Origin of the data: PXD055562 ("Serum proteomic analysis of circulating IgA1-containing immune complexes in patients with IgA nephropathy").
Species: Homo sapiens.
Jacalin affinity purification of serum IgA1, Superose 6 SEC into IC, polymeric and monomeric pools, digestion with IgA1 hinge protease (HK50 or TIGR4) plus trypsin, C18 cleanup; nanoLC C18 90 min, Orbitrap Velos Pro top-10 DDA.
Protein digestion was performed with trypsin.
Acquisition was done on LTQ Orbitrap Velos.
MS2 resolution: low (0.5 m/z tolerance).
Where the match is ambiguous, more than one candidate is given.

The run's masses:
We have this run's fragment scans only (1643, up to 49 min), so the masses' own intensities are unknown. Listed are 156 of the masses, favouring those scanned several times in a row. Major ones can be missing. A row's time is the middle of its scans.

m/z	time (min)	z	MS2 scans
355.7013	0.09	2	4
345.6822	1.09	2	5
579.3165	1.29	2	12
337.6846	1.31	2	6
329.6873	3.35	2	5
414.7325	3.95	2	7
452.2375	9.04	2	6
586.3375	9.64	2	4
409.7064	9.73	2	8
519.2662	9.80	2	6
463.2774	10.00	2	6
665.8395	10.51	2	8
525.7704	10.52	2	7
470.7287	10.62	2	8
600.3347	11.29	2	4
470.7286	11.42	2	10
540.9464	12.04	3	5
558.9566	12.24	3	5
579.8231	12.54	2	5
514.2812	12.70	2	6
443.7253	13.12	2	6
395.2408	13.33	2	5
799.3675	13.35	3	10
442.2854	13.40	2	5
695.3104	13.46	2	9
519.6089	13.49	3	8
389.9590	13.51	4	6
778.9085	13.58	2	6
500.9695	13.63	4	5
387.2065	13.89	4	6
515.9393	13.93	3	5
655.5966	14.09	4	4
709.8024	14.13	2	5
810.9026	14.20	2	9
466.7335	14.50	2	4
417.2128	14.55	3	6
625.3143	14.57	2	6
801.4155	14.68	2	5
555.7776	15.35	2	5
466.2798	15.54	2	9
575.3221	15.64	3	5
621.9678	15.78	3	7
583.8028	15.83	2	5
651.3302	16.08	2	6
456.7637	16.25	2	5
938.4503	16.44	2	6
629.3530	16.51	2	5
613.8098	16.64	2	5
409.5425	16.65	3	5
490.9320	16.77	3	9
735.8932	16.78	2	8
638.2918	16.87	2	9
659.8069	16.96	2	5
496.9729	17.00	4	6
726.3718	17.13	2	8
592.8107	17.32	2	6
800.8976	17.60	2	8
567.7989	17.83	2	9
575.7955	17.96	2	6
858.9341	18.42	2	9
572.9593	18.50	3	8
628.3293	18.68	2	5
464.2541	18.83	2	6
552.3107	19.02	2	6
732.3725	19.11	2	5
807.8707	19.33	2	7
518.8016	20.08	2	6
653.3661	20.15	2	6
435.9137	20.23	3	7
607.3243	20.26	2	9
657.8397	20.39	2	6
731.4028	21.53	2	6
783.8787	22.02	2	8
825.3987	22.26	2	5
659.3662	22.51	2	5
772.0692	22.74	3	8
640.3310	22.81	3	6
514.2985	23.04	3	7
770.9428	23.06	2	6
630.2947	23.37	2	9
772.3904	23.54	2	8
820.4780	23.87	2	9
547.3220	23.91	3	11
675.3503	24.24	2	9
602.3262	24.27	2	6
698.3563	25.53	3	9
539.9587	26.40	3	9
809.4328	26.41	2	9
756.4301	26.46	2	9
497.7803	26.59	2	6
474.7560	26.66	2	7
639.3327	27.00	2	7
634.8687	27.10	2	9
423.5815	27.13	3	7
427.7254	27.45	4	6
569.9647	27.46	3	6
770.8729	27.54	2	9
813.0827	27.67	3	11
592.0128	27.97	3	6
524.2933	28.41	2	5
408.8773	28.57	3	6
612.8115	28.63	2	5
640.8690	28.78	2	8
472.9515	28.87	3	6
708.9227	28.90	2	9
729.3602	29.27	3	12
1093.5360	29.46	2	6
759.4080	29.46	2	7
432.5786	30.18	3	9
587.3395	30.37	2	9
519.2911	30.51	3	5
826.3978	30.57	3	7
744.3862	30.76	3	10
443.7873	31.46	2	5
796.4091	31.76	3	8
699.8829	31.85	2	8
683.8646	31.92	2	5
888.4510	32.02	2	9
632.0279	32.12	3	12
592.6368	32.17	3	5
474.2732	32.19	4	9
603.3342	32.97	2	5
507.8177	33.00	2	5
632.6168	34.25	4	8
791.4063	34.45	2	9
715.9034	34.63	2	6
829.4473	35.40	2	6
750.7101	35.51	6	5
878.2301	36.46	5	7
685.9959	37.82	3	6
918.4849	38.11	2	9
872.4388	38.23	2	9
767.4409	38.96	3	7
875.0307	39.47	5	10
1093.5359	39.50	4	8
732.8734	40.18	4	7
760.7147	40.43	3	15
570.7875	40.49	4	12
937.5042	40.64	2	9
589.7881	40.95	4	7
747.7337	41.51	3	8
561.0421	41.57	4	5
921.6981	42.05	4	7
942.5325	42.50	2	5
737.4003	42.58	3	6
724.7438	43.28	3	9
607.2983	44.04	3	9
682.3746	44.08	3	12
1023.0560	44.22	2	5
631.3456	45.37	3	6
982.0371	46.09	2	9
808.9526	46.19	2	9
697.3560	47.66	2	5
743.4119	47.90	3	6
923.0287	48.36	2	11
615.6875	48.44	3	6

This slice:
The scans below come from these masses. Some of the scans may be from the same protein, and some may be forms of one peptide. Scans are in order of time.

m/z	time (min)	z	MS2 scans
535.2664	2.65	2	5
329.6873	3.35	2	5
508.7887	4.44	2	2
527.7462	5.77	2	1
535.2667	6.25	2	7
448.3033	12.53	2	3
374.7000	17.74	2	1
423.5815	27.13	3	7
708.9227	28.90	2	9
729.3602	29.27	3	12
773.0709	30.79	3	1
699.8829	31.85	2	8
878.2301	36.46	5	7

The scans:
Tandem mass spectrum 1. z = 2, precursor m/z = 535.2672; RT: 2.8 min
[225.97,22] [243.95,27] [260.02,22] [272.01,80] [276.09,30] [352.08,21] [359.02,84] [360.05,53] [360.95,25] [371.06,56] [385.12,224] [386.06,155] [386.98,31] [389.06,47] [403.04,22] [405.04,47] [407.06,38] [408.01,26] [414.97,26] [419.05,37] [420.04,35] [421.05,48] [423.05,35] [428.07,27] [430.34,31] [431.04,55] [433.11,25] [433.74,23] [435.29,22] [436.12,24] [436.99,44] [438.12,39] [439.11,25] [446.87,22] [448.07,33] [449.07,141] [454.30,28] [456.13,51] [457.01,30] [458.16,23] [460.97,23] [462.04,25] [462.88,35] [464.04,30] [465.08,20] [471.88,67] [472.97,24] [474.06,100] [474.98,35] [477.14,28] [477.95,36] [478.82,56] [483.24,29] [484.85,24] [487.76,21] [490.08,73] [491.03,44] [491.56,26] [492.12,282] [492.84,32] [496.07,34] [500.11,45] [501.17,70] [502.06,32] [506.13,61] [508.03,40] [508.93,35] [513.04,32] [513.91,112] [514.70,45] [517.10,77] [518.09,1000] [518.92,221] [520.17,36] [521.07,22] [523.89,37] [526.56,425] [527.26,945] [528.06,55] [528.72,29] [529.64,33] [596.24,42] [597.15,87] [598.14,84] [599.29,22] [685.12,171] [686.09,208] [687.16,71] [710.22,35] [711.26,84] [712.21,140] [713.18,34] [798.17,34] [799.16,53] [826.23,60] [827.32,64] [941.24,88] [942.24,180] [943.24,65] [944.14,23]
Assignment: QM[+15.9949]QGHLSPR
How sure: favoured, 70%
Protein: Uncharacterized protein KIAA0408 (KIAA0408, Q6ZU52), if the peptide is right
Interpreted peaks:
  526.56 prec-H2O++
  941.24 y8+
  359.02 y3+
  711.26 b6+
  272.01 y2+
  798.17 b7+
  276.09 b2+
  460.97 b4+

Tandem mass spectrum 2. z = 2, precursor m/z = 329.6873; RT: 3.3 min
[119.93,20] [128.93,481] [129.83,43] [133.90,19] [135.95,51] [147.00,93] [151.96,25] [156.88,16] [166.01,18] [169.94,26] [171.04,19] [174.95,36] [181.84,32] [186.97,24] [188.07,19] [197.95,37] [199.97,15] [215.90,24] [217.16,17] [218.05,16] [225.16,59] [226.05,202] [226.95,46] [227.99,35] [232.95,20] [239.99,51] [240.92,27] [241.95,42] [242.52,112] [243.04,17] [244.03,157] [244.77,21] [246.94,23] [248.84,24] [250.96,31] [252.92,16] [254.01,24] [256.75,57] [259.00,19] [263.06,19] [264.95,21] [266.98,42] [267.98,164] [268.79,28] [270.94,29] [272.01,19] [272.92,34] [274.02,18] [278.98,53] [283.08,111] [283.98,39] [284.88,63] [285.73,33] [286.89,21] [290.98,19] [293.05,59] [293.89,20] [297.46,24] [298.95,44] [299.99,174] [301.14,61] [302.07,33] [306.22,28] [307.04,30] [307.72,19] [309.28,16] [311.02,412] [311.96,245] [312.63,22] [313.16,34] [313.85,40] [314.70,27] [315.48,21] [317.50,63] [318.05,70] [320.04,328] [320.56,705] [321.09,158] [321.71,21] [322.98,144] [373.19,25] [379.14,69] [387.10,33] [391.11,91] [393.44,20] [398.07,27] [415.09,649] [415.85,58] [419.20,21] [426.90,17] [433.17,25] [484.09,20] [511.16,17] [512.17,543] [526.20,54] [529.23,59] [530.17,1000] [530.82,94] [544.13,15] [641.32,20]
Assignment: PGSGGRK
How sure: outside chance, 35%
Other possibilities: KPSGGGR, outside chance, 25%
Interpreted peaks for the leading candidate:
  320.56 prec-H2O++
  512.17 b6+
  128.93 y1-H2O+
  147.00 y1+

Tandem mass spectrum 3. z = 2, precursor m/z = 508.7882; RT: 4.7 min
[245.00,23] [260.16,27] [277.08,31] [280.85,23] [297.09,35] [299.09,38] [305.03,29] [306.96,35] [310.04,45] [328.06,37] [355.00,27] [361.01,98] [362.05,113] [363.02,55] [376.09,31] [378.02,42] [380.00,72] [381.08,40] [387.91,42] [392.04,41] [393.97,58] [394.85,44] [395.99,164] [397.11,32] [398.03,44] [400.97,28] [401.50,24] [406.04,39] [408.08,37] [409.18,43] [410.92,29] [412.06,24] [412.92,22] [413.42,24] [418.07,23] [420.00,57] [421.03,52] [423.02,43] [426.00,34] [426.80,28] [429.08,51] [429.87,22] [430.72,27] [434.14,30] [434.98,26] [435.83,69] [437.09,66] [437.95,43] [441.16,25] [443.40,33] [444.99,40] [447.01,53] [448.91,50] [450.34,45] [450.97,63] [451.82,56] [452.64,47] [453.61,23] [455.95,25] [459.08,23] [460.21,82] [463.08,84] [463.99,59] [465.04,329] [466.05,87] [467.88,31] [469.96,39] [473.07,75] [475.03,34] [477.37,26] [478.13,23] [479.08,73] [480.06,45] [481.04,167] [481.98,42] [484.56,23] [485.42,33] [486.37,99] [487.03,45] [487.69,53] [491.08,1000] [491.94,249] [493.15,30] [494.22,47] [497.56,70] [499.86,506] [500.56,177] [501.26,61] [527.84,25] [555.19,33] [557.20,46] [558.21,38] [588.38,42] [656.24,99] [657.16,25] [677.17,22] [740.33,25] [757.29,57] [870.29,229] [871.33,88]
Assignment: TGKAAQVTIQ
How sure: probable, 90%
Protein: Alpha-2-macroglobulin (A2M, P01023)
Interpreted peaks:
  499.86 prec-H2O++
  870.29 b9+
  500.56 prec-NH3++
  656.24 b7+
  361.01 y3+
  871.33 b9+ isotope
  460.21 y4+
  757.29 b8+
  429.08 b5+
  557.20 b6+
  260.16 y2+
  657.16 b7+ isotope

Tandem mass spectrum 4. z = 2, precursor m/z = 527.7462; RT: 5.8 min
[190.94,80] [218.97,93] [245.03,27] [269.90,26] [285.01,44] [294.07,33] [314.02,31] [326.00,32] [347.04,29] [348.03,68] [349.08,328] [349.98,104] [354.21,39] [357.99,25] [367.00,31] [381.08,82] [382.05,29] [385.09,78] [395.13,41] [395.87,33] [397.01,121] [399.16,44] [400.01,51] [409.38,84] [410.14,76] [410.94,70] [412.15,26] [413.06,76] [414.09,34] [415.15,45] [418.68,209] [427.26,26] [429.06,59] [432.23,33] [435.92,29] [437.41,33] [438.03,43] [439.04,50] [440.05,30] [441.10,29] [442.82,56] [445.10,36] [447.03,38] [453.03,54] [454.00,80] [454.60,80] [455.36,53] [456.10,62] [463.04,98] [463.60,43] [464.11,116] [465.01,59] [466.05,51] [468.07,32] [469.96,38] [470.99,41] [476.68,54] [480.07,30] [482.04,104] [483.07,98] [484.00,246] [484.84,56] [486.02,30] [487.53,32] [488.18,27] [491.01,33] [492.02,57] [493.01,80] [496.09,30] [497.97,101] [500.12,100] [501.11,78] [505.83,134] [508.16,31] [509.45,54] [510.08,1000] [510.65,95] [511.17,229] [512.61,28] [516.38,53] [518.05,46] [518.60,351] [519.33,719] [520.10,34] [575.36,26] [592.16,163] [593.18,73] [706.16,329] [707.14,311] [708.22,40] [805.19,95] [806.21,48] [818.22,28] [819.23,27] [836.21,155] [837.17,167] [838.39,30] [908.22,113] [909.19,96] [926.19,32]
Assignment: FAEDKDVCK
How sure: probable, 90%
Protein: Albumin (ALB, P02769, Bos taurus), a common contaminant
Interpreted peaks:
  518.60 prec-H2O++
  706.16 b6+
  349.08 y3+
  418.68 y7++
  592.16 y5+
  836.21 y7+
  464.11 y4+
  908.22 b8+
  463.04 b4+
  805.19 b7+
  218.97 b2+
  190.94 a2+
  454.00 y8++
  593.18 y5+ isotope
  348.03 b3+
  806.21 b7+ isotope
  447.03 y4-NH3+
  818.22 y7-H2O+

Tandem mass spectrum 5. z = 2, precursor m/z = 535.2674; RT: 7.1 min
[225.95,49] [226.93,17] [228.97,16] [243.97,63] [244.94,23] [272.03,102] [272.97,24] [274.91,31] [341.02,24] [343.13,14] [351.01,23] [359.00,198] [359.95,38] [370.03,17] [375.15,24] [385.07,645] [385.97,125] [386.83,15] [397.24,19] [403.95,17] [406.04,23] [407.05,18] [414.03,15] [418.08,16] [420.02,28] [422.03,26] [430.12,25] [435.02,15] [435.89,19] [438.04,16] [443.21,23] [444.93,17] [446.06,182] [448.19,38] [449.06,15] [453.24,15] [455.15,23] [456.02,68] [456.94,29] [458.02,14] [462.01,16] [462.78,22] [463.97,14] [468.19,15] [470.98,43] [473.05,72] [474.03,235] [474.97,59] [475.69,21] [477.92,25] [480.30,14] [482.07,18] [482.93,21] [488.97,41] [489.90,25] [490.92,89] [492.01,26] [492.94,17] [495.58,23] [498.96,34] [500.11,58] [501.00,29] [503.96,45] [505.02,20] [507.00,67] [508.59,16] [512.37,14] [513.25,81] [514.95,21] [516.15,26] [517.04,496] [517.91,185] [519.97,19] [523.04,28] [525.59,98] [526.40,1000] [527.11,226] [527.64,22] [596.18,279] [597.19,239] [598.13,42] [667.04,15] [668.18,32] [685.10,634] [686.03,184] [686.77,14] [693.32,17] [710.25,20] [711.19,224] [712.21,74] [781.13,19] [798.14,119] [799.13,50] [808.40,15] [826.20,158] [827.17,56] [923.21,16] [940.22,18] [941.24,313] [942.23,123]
Assignment: EGGDPTLGPAR
How sure: uncertain, 50%
Other possibilities: QM[+15.9949]QGHLSPR, outside chance, 5%
Protein: Zinc finger protein 469 (ZNF469, Q96JG9), if the peptide is right
Interpreted peaks for the leading candidate:
  526.40 prec-H2O++
  596.18 y6-H2O+
  527.11 prec-NH3++
  711.19 y7+
  359.00 b4+
  826.20 y8+
  513.25 y5+
  712.21 y7+ isotope
  456.02 b5+
  243.97 b3+
  827.17 y8+ isotope
  225.95 b3-H2O+
  359.95 b4+ isotope
  456.94 b5+ isotope
  341.02 b4-H2O+

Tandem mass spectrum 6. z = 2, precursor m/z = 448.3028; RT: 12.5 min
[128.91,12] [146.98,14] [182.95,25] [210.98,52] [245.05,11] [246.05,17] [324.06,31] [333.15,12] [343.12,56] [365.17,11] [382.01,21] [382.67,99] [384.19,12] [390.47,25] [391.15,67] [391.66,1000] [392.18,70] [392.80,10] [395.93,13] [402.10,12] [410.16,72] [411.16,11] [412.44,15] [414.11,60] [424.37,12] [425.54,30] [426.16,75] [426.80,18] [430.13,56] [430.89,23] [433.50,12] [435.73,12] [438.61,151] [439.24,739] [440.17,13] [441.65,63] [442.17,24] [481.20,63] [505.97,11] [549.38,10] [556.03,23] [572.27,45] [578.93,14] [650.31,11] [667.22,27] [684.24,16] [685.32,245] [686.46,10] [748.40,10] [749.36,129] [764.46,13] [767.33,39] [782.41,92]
Assignment: IPLKPTVK
How sure: secure, 99%
Protein: Alpha-2-macroglobulin (A2M, P01023) (or a close relative)
Interpreted peaks:
  391.66 y7++
  439.24 prec-H2O++
  685.32 y6+
  749.36 b7+
  382.67 y7-H2O++
  782.41 y7+
  426.16 y4-H2O+
  343.12 y6++
  210.98 b2+
  572.27 y5+
  324.06 b3+
  182.95 a2+
  686.46 y6+ isotope

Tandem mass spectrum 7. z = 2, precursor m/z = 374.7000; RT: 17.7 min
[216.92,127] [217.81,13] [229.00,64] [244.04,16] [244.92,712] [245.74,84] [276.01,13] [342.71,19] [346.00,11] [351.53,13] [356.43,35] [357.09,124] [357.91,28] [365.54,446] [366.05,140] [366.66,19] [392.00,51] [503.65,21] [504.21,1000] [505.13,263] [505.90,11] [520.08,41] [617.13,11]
Assignment: M[+15.9949]PTSAIL
How sure: uncertain, 40%
Protein: Probable methyltransferase-like protein 25 (METTL25, Q8N6Q8), if the peptide is right
Interpreted peaks:
  504.21 y5+
  244.92 b2+
  365.54 prec-H2O++
  505.13 y5+ isotope
  216.92 a2+
  617.13 b6+

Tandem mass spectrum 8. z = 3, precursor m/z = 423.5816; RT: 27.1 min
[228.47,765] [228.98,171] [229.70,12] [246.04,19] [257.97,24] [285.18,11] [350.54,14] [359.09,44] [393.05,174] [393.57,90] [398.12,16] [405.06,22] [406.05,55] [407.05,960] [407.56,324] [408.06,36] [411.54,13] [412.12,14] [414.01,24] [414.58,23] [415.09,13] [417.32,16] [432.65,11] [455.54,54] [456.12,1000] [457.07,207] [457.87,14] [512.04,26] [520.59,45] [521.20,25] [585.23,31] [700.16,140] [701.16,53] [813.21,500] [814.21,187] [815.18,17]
Assignment: DLKVEDIPLAR
How sure: secure, 99%
Protein: Apolipoprotein B-100 (APOB, P04114)
Interpreted peaks:
  456.12 y4+ or b4+
  407.05 y7++ or b7++
  228.47 b4++ or y4++
  813.21 y7+ or b7+
  700.16 b6+
  455.54 b8++
  701.16 b6+ isotope
  520.59 y9++
  359.09 y3+
  585.23 b5+
  246.04 y2+

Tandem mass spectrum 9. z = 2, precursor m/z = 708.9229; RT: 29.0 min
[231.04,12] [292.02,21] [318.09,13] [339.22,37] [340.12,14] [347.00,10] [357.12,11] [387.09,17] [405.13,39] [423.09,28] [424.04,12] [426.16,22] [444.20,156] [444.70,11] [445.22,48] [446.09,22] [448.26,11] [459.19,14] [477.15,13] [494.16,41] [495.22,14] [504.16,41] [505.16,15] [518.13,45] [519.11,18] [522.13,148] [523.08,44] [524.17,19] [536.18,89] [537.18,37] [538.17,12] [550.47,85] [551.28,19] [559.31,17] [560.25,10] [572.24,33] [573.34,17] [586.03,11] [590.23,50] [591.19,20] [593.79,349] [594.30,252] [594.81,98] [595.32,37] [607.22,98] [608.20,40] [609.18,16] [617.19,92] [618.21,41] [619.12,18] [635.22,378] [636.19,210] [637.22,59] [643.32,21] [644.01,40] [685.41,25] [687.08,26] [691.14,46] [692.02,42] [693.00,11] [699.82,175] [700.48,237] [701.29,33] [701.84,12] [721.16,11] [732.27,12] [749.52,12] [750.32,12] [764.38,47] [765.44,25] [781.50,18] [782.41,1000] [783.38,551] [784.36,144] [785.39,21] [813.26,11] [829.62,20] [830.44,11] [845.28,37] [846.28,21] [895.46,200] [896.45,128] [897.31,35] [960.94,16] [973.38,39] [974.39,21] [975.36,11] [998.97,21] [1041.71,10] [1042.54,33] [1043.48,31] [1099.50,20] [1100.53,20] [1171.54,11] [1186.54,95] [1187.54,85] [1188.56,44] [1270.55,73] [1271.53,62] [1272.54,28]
Compared with scan 6, this peptide measures about 521.24 Da heavier. Shared peaks include that scan's y5+, y6+ and y7+. Moved by the same mass: that scan's b3+ to 845.28 (b8+ here), b7+ to 1270.55 (b12+ here).
Assignment: MVSGFIPLKPTVK
How sure: secure, 99%
Protein: Alpha-2-macroglobulin (A2M, P01023) (or a close relative)
Interpreted peaks:
  782.41 y7+
  783.38 y7+ isotope
  635.22 b6+
  593.79 y11++
  895.46 y8+
  699.82 prec-H2O++
  444.20 y4+
  522.13 b5+
  896.45 y8+ isotope
  607.22 a6+
  1186.54 y11+
  617.19 b6-H2O+
  536.18 b10++
  550.47 y10++
  1187.54 y11+ isotope
  1270.55 b12+
  1271.53 b12+ isotope
  764.38 y7-H2O+
  523.08 b5+ isotope
  618.21 b6-H2O+ isotope
  504.16 b5-H2O+
  494.16 a5+
  973.38 b9+
  845.28 b8+
  572.24 y5+
  685.41 y6+
  426.16 y4-H2O+
  846.28 b8+ isotope
  643.32 y12++
  974.39 b9+ isotope
  1099.50 y10+
  573.34 y5+ isotope
  505.16 b5-H2O+ isotope

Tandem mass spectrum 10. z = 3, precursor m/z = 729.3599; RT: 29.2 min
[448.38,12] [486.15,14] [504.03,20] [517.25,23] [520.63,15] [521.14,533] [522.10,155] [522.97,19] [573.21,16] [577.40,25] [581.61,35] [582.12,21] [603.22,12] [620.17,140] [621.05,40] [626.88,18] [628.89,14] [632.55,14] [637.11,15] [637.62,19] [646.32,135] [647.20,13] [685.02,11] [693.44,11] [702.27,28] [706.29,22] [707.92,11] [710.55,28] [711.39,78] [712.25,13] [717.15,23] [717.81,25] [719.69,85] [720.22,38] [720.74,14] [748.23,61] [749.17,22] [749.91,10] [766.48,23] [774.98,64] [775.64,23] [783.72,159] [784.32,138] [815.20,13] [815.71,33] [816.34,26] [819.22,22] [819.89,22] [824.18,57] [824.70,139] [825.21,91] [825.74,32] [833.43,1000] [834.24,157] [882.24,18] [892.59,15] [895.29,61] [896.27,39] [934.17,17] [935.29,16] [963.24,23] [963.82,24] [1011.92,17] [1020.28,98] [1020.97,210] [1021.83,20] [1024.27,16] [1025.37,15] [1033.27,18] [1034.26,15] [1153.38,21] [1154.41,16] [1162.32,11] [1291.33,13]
Assignment: SSNNPHSPIVEEFQVPYNK
How sure: secure, 99%
Protein: Complement C1s subcomponent (C1S, P09871)
Interpreted peaks:
  833.43 b15++
  521.14 y4+
  1020.97 b18++
  783.72 b14++
  522.10 y4+ isotope
  620.17 y5+
  824.70 b15-H2O++ or b15-NH3++
  646.32 b12++
  719.69 b13++
  895.29 y7+
  748.23 y6+
  621.05 y5+ isotope
  896.27 y7+ isotope
  581.61 b11++
  577.40 y9++
  963.24 b17++
  517.25 b10++
  706.29 b7-H2O+
  749.17 y6+ isotope
  1153.38 y9+
  1154.41 y9+ isotope

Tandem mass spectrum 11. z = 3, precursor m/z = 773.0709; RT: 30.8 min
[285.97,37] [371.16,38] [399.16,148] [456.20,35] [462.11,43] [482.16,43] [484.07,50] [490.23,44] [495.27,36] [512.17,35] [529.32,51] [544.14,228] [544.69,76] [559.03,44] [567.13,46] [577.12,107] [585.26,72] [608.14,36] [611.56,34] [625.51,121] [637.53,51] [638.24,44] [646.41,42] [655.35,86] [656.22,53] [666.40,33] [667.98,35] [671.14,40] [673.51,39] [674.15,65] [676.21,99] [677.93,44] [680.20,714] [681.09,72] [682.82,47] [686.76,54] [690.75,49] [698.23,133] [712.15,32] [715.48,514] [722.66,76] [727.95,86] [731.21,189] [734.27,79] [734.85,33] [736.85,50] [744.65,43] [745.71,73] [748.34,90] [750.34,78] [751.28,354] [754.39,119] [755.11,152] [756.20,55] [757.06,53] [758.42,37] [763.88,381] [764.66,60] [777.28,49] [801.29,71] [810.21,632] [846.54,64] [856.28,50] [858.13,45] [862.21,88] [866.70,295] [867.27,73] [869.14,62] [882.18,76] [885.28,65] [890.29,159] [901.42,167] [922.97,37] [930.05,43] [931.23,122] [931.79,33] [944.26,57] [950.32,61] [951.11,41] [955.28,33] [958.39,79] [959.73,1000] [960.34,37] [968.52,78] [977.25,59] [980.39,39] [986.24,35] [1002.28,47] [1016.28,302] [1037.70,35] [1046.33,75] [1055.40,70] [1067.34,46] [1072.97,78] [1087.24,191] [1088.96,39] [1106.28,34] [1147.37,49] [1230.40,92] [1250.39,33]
Assignment: TALIGEIASPNYPKPYPENSR
How sure: secure, 99%
Protein: Complement C1s subcomponent (C1S, P09871)
Interpreted peaks:
  959.73 y17++
  680.20 b7-H2O+
  810.21 y14++
  715.48 y19+++
  751.28 b8-H2O+
  1016.28 y18++
  866.70 y15++
  544.14 y9++
  1087.24 y9+
  731.21 y12++
  399.16 b4+
  698.23 b7+
  931.23 y16++
  625.51 y10++
  1230.40 b12+
  862.21 y7+
  655.35 b13-H2O++
  681.09 b7-H2O+ isotope
  856.28 b9+
  1067.34 b11+
  285.97 b3+
  456.20 b5+
  1250.39 y10+

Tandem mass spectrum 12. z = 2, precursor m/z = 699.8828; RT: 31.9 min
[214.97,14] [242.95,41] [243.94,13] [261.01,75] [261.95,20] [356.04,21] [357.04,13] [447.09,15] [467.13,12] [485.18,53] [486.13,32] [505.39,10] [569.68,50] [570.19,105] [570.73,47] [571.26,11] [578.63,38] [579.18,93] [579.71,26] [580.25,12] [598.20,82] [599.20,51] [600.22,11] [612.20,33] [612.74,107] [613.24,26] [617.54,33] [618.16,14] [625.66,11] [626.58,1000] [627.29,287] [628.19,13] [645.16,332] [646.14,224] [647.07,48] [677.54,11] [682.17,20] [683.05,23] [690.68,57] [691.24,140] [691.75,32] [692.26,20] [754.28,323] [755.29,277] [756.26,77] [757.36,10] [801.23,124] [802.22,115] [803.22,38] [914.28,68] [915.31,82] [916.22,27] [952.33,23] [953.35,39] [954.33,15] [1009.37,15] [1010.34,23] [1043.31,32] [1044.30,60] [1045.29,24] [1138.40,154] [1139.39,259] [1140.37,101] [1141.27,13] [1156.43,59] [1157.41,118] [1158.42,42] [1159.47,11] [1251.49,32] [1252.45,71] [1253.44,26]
Assignment: LELELRPTGEIE
How sure: secure, 99%
Protein: Apolipoprotein B-100 (APOB, P04114)
Interpreted peaks:
  626.58 b11++
  645.16 y6+
  754.28 b6+
  1139.39 y10-NH3+
  1138.40 b10+
  801.23 y7+
  570.19 a5+
  1140.37 y10-NH3+ isotope
  579.18 y10++
  598.20 b5+
  261.01 y2+
  914.28 y8+
  1156.43 y10+
  690.68 prec-H2O++
  485.18 b4+
  1251.49 b11+
  1043.31 y9+
  952.33 b8+
  356.04 b3+
  1009.37 b9+
  447.09 y4+
  214.97 a2+
  467.13 b4-H2O+

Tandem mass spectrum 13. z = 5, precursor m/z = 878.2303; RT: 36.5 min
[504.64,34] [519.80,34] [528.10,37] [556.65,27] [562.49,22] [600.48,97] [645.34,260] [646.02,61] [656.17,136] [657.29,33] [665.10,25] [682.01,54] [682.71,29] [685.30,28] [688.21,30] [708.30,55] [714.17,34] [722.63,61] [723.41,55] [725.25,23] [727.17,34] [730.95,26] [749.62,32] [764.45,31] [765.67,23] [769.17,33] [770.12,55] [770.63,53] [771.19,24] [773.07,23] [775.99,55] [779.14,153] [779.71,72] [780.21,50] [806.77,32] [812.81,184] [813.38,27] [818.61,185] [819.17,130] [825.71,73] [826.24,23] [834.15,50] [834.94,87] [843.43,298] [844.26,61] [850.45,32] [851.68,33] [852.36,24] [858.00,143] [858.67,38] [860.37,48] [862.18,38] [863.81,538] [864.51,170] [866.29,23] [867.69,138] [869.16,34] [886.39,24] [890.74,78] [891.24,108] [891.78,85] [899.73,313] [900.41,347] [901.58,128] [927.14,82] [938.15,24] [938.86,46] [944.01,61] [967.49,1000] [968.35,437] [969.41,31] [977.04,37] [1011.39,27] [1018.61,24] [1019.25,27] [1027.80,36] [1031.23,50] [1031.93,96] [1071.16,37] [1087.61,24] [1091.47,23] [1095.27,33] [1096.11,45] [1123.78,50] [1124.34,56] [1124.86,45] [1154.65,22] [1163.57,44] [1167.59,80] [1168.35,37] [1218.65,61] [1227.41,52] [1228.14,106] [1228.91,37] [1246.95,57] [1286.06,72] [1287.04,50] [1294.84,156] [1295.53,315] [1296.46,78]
Assignment: TPFVTHPGYDTGNGIQLPGTSGQQPSVGQQM[+15.9949]IFEEHGFRR
How sure: probable, 85%
Protein: Fibronectin (FN1, P02751)
Interpreted peaks:
  967.49 y16++
  863.81 y23+++
  900.41 b17++
  1295.53 y23++
  843.43 b16++
  812.81 y21+++
  779.14 y20+++ or b15++

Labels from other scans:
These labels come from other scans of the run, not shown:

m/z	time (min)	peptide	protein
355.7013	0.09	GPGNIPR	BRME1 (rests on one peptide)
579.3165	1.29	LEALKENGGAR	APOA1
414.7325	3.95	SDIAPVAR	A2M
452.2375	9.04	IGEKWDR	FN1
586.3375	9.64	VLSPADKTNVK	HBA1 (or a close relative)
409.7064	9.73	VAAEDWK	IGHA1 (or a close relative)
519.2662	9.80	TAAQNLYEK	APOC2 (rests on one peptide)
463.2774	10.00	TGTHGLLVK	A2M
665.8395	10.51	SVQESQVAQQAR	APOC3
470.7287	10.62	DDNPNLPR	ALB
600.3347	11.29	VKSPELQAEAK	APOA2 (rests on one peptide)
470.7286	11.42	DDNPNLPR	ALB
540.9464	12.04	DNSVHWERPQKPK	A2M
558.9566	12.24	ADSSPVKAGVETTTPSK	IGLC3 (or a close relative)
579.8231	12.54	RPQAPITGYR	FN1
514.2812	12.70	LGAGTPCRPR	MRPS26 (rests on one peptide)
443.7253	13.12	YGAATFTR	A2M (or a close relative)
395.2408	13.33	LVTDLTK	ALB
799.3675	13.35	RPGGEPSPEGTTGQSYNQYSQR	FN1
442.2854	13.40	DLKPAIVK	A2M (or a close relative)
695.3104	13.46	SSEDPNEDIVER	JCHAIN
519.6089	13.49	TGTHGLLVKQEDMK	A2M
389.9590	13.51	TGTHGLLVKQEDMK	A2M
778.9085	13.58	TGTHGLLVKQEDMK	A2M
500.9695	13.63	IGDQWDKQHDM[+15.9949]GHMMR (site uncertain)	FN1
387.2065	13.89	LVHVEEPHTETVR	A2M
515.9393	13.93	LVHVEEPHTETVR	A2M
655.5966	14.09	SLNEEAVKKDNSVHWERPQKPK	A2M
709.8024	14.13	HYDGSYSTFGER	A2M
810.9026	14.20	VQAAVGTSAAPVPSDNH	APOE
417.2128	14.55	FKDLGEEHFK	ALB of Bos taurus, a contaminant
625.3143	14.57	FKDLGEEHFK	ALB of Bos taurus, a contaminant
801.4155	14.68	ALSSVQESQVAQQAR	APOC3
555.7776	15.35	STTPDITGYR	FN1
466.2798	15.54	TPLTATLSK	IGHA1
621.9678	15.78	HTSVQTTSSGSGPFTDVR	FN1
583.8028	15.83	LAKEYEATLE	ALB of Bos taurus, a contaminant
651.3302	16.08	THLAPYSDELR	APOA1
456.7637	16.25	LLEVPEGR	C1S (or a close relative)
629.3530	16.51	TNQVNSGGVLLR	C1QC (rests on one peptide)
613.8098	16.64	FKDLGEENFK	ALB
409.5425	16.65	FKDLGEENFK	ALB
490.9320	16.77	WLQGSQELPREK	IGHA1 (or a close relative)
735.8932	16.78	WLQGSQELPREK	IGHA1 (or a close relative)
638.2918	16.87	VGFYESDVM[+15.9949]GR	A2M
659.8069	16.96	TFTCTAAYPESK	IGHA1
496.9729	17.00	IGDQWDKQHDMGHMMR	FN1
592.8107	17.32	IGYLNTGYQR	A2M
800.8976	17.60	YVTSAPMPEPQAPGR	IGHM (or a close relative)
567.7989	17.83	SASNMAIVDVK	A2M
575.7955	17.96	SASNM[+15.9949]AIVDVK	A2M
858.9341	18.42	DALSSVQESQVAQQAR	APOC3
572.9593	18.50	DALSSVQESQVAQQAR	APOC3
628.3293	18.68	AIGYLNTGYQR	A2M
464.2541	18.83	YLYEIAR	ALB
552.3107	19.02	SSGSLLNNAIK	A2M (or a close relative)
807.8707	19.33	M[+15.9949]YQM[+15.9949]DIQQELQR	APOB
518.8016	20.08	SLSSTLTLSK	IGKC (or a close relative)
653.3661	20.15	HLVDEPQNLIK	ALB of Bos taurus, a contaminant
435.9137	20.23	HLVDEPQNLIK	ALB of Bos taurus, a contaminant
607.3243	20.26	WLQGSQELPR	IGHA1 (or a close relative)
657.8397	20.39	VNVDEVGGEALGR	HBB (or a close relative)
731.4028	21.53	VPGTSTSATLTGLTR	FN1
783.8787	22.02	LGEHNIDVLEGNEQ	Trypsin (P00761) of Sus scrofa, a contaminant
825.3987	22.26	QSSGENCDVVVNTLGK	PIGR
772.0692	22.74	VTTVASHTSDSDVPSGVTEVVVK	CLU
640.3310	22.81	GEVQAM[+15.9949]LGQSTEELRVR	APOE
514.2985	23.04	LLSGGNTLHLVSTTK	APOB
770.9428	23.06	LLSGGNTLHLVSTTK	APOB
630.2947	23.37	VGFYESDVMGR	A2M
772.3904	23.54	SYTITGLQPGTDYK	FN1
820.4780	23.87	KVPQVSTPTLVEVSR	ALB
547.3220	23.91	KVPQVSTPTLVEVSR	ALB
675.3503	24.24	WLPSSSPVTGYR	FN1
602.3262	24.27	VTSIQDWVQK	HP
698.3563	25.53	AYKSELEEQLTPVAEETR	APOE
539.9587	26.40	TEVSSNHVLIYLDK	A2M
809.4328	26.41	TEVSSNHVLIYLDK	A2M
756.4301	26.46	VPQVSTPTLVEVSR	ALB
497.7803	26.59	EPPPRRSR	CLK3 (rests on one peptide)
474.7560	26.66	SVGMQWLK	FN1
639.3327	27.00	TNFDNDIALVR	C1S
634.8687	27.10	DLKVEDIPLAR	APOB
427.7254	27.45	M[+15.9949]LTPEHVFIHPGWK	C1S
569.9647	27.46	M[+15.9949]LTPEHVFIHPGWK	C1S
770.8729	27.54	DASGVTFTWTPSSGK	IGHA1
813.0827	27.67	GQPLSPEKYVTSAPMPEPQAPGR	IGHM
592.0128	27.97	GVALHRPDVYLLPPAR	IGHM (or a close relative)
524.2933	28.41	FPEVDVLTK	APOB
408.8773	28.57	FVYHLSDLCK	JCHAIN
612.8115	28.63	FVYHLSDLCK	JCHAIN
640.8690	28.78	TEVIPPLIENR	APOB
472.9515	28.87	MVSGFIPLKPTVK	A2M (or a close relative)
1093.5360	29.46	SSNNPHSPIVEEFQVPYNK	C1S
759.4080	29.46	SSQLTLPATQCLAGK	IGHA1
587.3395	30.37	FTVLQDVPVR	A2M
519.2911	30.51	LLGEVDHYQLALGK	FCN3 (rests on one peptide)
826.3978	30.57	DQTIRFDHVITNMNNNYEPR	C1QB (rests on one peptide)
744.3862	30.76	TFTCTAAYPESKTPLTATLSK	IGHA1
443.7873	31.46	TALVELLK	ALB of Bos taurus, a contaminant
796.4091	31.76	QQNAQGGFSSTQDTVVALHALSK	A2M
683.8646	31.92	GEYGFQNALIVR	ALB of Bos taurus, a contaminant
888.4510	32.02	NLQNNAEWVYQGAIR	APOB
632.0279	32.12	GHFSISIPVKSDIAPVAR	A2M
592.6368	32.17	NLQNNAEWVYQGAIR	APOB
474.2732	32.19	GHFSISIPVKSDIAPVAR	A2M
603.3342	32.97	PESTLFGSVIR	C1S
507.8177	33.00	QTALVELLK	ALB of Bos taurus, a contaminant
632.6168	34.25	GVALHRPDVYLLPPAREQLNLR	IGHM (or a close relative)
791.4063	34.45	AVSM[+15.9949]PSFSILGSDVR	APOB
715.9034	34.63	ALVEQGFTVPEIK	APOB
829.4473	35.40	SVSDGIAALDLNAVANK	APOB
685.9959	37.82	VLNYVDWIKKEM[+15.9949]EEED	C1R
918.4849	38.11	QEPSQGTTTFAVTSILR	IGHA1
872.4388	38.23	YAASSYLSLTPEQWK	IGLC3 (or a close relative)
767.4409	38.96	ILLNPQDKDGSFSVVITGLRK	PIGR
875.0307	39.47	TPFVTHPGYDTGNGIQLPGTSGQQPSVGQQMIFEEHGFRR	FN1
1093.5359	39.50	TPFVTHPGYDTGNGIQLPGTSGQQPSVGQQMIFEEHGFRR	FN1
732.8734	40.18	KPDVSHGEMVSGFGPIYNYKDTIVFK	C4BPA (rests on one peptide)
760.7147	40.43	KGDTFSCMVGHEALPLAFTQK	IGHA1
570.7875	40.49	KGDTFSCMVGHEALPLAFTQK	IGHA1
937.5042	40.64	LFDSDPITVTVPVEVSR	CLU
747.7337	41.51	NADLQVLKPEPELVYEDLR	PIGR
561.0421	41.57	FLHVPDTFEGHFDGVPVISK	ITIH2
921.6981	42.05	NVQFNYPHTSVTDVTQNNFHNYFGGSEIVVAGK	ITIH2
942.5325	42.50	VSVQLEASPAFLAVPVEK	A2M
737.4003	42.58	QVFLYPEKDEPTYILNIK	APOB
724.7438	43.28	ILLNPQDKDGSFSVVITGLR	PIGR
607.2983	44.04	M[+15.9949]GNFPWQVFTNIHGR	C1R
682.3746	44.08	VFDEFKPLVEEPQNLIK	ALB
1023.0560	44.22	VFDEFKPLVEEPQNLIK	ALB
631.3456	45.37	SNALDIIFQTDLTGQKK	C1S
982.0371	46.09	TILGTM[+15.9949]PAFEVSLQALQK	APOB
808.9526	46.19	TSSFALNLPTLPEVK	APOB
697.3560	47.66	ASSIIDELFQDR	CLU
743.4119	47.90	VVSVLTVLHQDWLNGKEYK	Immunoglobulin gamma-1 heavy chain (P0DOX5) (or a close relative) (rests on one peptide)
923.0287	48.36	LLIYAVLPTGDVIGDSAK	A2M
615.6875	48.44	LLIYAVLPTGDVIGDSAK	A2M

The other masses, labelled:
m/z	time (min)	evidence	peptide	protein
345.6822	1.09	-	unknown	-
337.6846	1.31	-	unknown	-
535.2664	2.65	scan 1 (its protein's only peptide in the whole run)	QM[+15.9949]QGHLSPR (uncertain)	KIAA0408, if the peptide is right (rests on one peptide)
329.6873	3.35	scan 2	PGSGGRK (only a guess)	-
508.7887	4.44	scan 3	TGKAAQVTIQ	A2M
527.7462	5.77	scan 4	FAEDKDVCK	ALB of Bos taurus, a contaminant
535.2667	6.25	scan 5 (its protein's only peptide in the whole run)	EGGDPTLGPAR (uncertain)	ZNF469, if the peptide is right (rests on one peptide)
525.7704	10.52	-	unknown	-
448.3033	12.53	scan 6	IPLKPTVK	A2M (or a close relative)
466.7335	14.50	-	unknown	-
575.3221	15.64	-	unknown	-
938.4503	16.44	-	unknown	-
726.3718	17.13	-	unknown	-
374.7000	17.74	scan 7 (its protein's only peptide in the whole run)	M[+15.9949]PTSAIL (only a guess)	METTL25, if the peptide is right (rests on one peptide)
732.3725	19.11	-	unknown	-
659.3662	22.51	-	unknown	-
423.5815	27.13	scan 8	DLKVEDIPLAR	APOB
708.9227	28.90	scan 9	MVSGFIPLKPTVK	A2M (or a close relative)
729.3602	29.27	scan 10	SSNNPHSPIVEEFQVPYNK	C1S
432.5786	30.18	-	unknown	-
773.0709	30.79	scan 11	TALIGEIASPNYPKPYPENSR	C1S
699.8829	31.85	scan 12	LELELRPTGEIE	APOB
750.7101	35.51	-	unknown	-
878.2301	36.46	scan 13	TPFVTHPGYDTGNGIQLPGTSGQQPSVGQQM[+15.9949]IFEEHGFRR	FN1
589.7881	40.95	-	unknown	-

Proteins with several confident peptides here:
- Scans 3, 6 and 9: 3 peptides of Alpha-2-macroglobulin (A2M, P01023). These scans cover residues 1272-1281 and 1385-1397 of its 1474 residues. 2 of the peptides could also come from a close relative.
- Scans 8 and 12: 2 peptides of Apolipoprotein B-100 (APOB, P04114). These scans cover residues 1001-1012 and 2695-2705 of its 4563 residues.
- Scans 10 and 11: 2 peptides of Complement C1s subcomponent (C1S, P09871). These scans cover residues 87-105 and 181-201 of its 688 residues.